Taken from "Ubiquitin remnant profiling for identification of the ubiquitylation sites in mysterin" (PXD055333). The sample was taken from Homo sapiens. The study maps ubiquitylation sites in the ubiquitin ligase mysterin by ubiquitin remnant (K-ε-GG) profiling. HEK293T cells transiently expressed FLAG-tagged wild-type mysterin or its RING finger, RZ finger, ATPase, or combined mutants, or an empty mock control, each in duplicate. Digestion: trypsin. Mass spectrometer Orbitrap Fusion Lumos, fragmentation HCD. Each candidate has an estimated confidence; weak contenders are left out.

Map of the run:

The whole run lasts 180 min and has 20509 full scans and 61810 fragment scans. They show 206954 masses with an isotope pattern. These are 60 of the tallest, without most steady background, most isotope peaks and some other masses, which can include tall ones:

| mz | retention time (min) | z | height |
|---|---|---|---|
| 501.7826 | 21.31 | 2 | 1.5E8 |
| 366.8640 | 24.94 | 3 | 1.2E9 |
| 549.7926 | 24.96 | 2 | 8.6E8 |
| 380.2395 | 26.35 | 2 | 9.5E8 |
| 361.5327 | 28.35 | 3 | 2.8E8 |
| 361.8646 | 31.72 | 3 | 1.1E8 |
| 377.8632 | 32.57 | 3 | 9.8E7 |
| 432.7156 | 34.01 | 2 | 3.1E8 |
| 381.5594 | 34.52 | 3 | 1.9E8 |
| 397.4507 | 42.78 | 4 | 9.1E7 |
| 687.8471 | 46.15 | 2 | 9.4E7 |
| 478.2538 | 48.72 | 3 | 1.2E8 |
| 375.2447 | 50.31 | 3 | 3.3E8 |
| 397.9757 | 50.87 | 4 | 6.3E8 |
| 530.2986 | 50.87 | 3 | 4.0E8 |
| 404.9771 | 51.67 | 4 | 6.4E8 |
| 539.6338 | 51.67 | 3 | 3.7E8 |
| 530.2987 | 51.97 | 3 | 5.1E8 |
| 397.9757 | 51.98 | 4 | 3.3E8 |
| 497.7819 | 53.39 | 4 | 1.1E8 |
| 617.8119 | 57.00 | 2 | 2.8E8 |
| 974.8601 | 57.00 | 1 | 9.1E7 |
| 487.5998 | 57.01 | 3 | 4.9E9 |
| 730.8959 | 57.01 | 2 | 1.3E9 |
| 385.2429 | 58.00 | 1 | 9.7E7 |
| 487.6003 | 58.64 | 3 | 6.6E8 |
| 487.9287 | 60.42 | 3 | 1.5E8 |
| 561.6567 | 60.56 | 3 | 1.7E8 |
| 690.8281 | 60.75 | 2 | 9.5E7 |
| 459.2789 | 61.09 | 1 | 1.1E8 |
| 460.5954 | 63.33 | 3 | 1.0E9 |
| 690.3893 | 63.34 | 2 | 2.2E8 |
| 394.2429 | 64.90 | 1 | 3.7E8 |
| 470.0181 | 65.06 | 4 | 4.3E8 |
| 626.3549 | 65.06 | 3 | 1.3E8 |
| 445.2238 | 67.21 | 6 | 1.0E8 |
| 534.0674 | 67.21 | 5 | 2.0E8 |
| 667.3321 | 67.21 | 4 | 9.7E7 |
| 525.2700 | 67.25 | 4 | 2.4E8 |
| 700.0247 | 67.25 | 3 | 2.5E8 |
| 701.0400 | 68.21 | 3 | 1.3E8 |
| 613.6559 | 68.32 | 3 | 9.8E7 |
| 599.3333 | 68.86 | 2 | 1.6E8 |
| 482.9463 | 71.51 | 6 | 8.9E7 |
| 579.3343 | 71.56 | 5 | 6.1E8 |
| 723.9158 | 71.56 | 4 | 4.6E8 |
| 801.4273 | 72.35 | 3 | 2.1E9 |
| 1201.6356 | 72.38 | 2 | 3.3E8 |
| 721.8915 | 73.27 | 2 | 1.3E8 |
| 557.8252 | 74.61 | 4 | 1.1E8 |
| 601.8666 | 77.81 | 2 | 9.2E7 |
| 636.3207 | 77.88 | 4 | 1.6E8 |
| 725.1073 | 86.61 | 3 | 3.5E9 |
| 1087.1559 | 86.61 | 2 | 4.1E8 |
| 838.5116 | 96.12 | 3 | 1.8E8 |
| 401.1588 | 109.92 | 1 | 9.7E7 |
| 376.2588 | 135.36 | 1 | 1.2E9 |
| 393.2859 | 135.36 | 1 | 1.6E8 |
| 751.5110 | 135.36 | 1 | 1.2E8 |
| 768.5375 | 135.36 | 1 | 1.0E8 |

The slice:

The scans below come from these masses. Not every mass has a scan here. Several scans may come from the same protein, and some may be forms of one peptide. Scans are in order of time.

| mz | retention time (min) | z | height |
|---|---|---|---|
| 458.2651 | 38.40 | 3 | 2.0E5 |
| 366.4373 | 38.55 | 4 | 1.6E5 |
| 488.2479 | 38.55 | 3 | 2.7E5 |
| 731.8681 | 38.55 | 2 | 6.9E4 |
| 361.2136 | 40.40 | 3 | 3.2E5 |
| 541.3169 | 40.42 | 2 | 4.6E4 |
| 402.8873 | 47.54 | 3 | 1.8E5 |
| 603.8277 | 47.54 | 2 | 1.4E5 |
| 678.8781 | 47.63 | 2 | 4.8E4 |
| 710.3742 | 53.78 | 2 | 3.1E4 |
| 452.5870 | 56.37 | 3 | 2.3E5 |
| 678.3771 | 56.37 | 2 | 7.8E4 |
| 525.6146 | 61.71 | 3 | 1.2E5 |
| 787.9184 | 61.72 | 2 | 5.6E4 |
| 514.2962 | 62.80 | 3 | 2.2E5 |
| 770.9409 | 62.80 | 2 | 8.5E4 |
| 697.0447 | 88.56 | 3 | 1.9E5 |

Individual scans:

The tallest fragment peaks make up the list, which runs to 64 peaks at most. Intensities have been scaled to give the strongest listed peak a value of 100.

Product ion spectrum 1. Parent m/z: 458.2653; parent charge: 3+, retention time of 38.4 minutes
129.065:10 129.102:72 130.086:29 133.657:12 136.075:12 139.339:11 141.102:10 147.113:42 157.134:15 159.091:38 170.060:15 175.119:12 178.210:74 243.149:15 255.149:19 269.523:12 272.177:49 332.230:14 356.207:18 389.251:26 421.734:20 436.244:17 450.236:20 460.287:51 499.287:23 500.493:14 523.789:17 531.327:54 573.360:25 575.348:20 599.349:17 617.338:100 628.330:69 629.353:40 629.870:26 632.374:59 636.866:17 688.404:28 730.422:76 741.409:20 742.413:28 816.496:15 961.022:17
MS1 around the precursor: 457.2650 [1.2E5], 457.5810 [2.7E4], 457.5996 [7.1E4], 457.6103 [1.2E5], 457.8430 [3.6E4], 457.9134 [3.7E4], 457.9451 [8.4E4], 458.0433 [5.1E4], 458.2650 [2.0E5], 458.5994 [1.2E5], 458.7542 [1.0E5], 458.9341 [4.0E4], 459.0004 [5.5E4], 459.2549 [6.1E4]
Putative IDs:
* KIEQELTAAK[GG]K - very high, 99%
Source protein: Charged multivesicular body protein 4b (CHMP4B, Q9H444)
Labelled peaks:
147.113,y1
389.251,y2
460.287,y3
531.327,y4
632.374,y5
499.287,b4
628.330,b5
741.409,b6
421.734,b7^2
129.102,y1-18
130.086,y1-17

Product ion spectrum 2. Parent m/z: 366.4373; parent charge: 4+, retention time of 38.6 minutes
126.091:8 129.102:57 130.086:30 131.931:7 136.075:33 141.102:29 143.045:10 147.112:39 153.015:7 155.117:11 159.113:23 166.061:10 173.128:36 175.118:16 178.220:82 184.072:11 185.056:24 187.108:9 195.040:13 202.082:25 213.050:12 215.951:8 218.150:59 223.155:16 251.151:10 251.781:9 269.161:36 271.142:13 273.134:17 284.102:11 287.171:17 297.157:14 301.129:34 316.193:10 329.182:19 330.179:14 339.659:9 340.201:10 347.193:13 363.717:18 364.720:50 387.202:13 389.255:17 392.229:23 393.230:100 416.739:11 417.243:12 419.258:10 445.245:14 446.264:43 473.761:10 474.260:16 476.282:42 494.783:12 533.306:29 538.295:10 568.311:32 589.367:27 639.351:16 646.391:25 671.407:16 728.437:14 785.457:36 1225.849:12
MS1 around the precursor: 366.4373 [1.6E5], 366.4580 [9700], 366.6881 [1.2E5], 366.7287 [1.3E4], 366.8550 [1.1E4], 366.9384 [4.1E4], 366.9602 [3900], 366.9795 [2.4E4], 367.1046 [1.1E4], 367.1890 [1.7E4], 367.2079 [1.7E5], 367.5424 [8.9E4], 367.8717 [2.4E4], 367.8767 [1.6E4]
Putative IDs:
* DNTSVYHISGK[GG]K - very high, 98%
Source protein: Structural maintenance of chromosomes protein 4 (SMC4, Q9NTJ3)
Labelled peaks:
147.112,y1
389.255,y2
533.306,y4
646.391,y5
392.229,y6^2
473.761,y7^2
129.102,y1-18
130.086,y1-17
213.050,b2-17
202.082,a2
387.202,int. SGK[GG]
136.075,immonium Y

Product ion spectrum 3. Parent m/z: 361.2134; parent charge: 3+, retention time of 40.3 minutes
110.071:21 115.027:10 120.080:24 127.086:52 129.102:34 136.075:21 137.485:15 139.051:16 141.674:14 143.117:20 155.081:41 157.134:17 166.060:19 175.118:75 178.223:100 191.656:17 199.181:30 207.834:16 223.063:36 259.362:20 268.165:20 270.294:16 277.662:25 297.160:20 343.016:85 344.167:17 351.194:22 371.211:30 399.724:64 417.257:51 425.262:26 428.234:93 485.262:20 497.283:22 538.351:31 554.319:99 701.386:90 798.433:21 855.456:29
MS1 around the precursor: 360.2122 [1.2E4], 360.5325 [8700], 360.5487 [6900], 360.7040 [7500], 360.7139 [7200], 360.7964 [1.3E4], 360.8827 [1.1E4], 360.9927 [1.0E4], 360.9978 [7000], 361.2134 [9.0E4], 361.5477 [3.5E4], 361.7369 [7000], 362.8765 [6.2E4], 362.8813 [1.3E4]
Putative IDs:
* ILGPFHK[GG]R - very high, 99%
Source protein: Structural maintenance of chromosomes protein 4 (SMC4, Q9NTJ3)
Labelled peaks:
175.118,y1
417.257,y2
554.319,y3
277.662,y3^2
701.386,y4
351.194,y4^2
798.433,y5
399.724,y5^2
855.456,y6
428.234,y6^2
199.181,a2
127.086,int. GP-28
155.081,int. GP
268.165,int. LGP
110.071,immonium H
120.080,immonium F

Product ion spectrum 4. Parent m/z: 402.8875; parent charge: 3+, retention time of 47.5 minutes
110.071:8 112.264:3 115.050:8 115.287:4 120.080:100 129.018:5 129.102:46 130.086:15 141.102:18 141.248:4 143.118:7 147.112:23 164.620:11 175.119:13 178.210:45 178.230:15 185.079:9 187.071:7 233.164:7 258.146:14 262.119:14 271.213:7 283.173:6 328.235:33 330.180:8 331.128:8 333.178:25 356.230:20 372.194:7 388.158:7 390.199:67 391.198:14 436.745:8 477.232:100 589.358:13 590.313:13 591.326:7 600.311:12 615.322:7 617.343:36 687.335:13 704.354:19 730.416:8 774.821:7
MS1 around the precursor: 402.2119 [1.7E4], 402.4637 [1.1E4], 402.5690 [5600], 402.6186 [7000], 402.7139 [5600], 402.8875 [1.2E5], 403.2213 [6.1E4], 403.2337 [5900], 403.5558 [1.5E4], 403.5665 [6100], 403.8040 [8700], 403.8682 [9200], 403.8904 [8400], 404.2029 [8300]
Putative IDs:
* K[GG]IFNLSGGEK - very high, 99%
Source protein: Structural maintenance of chromosomes protein 4 (SMC4, Q9NTJ3)
Labelled peaks:
147.112,y1
333.178,y3
390.199,y4
477.232,y5
590.313,y6
704.354,y7
356.230,b2
617.343,b4
129.102,y1-18
130.086,y1-17
258.146,y2-18
687.335,y7-17
600.311,b4-17
328.235,a2
115.050,int. GG
187.071,int. GE
262.119,int. FN
331.128,int. SGGE
120.080,immonium F

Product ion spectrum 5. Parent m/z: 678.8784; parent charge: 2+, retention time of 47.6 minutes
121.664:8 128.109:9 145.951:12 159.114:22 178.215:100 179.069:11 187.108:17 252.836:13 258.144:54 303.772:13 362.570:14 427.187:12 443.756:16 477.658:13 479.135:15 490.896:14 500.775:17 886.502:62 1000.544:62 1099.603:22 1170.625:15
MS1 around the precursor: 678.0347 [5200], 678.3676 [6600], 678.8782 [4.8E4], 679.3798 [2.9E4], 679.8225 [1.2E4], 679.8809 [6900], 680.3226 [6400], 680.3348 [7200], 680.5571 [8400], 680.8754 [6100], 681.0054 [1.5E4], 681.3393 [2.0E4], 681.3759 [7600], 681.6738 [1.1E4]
Putative IDs:
* SVAVNPK[GG]EIASK - moderate, 75%
* SVAVNPKEIASK[GG] - very low, 15%
Positional isomers that this scan does not fully resolve.
Source protein: Structural maintenance of chromosomes protein 4 (SMC4, Q9NTJ3)
Labelled peaks, taking the likeliest candidate:
886.502,y7
443.756,y7^2
1000.544,y8
500.775,y8^2
1099.603,y9
187.108,b2
258.144,b3
159.114,a2

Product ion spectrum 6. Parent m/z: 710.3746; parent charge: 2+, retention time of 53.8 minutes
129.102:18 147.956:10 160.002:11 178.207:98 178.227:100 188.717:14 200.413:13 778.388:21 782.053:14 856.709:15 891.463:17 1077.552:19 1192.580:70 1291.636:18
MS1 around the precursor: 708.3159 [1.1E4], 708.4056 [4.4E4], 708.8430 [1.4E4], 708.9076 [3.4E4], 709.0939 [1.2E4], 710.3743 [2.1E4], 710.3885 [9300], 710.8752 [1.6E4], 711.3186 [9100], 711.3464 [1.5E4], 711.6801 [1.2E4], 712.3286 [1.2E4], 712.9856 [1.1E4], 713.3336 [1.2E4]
Putative IDs:
* KVDWLTEK[GG]MR - very high, 99%
Source protein: Eukaryotic initiation factor 4A-III (EIF4A3, P38919)
Labelled peaks:
778.388,y5
1077.552,y7
1192.580,y8
1291.636,y9

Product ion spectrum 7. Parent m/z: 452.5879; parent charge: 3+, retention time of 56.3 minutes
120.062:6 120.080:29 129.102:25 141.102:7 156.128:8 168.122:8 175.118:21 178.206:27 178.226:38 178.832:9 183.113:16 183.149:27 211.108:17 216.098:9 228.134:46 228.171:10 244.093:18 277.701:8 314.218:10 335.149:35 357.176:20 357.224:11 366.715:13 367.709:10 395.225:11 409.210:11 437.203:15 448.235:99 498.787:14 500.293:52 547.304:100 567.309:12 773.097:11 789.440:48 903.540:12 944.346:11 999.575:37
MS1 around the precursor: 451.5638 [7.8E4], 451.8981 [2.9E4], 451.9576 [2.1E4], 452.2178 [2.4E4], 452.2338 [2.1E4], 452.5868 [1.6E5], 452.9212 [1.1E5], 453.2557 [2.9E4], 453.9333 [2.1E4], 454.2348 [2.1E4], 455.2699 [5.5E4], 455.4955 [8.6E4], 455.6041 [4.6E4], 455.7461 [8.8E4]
Putative IDs:
* LNEPIK[GG]VLC[Carbamidomethyl]R - very high, 99%
Source protein: Structural maintenance of chromosomes protein 4 (SMC4, Q9NTJ3)
Labelled peaks:
175.118,y1
335.149,y2
448.235,y3
547.304,y4
789.440,y5
395.225,y5^2
999.575,y7
500.293,y7^2
228.134,b2
357.176,b3
567.309,b5
211.108,b2-17
437.203,b4-17
216.098,int. NE-28
244.093,int. NE

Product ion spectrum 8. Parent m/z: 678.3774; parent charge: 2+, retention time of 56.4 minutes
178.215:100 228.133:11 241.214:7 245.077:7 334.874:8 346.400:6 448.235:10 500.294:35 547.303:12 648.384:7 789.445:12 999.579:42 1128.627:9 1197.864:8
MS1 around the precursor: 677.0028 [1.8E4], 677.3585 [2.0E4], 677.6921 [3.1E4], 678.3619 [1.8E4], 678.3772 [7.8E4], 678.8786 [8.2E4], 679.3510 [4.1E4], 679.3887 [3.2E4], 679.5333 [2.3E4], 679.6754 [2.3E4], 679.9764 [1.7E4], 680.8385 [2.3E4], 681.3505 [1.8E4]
The same neutral mass as scan 7, at another charge and at about the same time. Recurring here: scan 7's b2, y3, y4, y5, y7 and y7^2.
Putative IDs:
* LNEPIK[GG]VLC[Carbamidomethyl]R - very high, 99%
Source protein: Structural maintenance of chromosomes protein 4 (SMC4, Q9NTJ3)
Labelled peaks:
448.235,y3
547.303,y4
789.445,y5
999.579,y7
500.294,y7^2
1128.627,y8
228.133,b2

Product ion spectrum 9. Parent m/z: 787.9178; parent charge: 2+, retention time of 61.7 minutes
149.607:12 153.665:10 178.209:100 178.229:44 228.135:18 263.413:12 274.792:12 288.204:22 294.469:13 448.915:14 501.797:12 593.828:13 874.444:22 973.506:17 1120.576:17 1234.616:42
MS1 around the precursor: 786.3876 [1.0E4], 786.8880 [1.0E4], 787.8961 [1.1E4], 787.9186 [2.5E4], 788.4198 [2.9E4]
Putative IDs:
* GVAINFVK[GG]NDDIR - very high, 99%
Source protein: Eukaryotic initiation factor 4A-III (EIF4A3, P38919)
Labelled peaks:
288.204,y2
874.444,y6
973.506,y7
1120.576,y8
1234.616,y9
228.135,b3

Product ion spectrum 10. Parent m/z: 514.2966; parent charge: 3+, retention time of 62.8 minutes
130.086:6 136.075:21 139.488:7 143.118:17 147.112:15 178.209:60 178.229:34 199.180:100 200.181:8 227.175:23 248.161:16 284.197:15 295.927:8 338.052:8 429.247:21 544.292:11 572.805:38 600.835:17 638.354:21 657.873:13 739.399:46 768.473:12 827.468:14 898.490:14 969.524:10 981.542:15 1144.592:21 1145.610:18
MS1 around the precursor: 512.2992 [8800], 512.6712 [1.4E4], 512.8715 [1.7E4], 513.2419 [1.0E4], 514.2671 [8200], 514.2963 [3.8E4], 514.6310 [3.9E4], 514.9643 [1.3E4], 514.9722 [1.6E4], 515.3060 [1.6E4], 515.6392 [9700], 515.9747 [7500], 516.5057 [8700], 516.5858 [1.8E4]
Putative IDs:
* LIGIYK[GG]TYNITK - very high, 99%
Source protein: Structural maintenance of chromosomes protein 4 (SMC4, Q9NTJ3)
Labelled peaks:
147.112,y1
248.161,y2
638.354,y5
739.399,y6
981.542,y7
1144.592,y8
572.805,y8^2
227.175,b2
284.197,b3
130.086,y1-17
199.180,a2
136.075,immonium Y
200.181,a2 M+1

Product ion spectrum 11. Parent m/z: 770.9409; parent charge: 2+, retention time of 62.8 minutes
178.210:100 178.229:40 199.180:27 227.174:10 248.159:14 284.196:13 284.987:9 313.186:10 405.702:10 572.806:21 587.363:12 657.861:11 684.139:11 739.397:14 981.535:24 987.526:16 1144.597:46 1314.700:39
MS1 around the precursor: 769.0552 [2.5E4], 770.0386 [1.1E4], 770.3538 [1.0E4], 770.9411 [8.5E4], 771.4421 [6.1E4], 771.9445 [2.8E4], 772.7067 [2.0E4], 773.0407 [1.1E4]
Same neutral mass as scan 10, at another charge and at about the same time. Shared peaks include scan 10's b2, b3, y2, y6, y7, y8 and y8^2.
Putative IDs:
* LIGIYK[GG]TYNITK - very high, 99%
Source protein: Structural maintenance of chromosomes protein 4 (SMC4, Q9NTJ3)
Labelled peaks:
248.159,y2
739.397,y6
981.535,y7
1144.597,y8
572.806,y8^2
1314.700,y10
657.861,y10^2
227.174,b2
284.196,b3
199.180,a2

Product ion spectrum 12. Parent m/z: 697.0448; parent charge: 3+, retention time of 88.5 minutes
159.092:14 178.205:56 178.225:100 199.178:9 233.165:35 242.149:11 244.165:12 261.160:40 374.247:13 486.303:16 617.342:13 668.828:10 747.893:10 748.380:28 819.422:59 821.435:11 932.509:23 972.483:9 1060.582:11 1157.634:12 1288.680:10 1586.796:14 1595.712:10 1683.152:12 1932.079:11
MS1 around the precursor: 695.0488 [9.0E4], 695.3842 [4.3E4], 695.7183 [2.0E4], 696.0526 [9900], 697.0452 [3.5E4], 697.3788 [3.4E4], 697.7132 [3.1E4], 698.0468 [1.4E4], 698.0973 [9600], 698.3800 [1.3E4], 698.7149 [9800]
Putative IDs:
* FLILQGEVEQIAMMK[GG]PK - very high, 99%
Source protein: Structural maintenance of chromosomes protein 4 (SMC4, Q9NTJ3)
Labelled peaks:
244.165,y2
486.303,y3
617.342,y4
748.380,y5
819.422,y6
932.509,y7
1060.582,y8
1288.680,y10
261.160,b2
374.247,b3
1157.634,b10
1586.796,b14-17
233.165,a2
242.149,int. LQ

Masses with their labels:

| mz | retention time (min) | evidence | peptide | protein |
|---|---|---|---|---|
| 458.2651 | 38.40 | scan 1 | KIEQELTAAK[GG]K | CHMP4B |
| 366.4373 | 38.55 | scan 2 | DNTSVYHISGK[GG]K | SMC4 |
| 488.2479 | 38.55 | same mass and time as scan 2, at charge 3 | DNTSVYHISGK[GG]K | SMC4 |
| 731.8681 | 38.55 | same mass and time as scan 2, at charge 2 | DNTSVYHISGK[GG]K | SMC4 |
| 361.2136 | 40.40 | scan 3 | ILGPFHK[GG]R | SMC4 |
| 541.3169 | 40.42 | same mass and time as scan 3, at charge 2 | ILGPFHK[GG]R | SMC4 |
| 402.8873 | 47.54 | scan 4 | K[GG]IFNLSGGEK | SMC4 |
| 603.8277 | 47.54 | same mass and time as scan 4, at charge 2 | K[GG]IFNLSGGEK | SMC4 |
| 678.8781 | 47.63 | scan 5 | SVAVNPK[GG]EIASK (site uncertain) | SMC4 |
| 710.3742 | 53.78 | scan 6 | KVDWLTEK[GG]MR | EIF4A3 |
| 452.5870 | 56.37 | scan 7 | LNEPIK[GG]VLC[Carbamidomethyl]R | SMC4 |
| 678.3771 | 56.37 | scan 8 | LNEPIK[GG]VLC[Carbamidomethyl]R | SMC4 |
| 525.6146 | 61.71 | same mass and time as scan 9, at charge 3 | GVAINFVK[GG]NDDIR | EIF4A3 |
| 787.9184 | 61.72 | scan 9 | GVAINFVK[GG]NDDIR | EIF4A3 |
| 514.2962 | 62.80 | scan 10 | LIGIYK[GG]TYNITK | SMC4 |
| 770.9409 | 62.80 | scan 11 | LIGIYK[GG]TYNITK | SMC4 |
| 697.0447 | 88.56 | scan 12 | FLILQGEVEQIAMMK[GG]PK | SMC4 |

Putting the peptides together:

- Scans 2, 3, 4, 5, 7, 8, 10, 11 and 12: 7 peptides of Structural maintenance of chromosomes protein 4 (SMC4, Q9NTJ3). These scans cover residues 100-107, 192-203, 225-241, 263-272, 1187-1196 and 1262-1285 of its 1288 residues.
- Scans 6 and 9: 2 peptides of Eukaryotic initiation factor 4A-III (EIF4A3, P38919). These scans cover residues 289-298 and 375-387 of its 411 residues.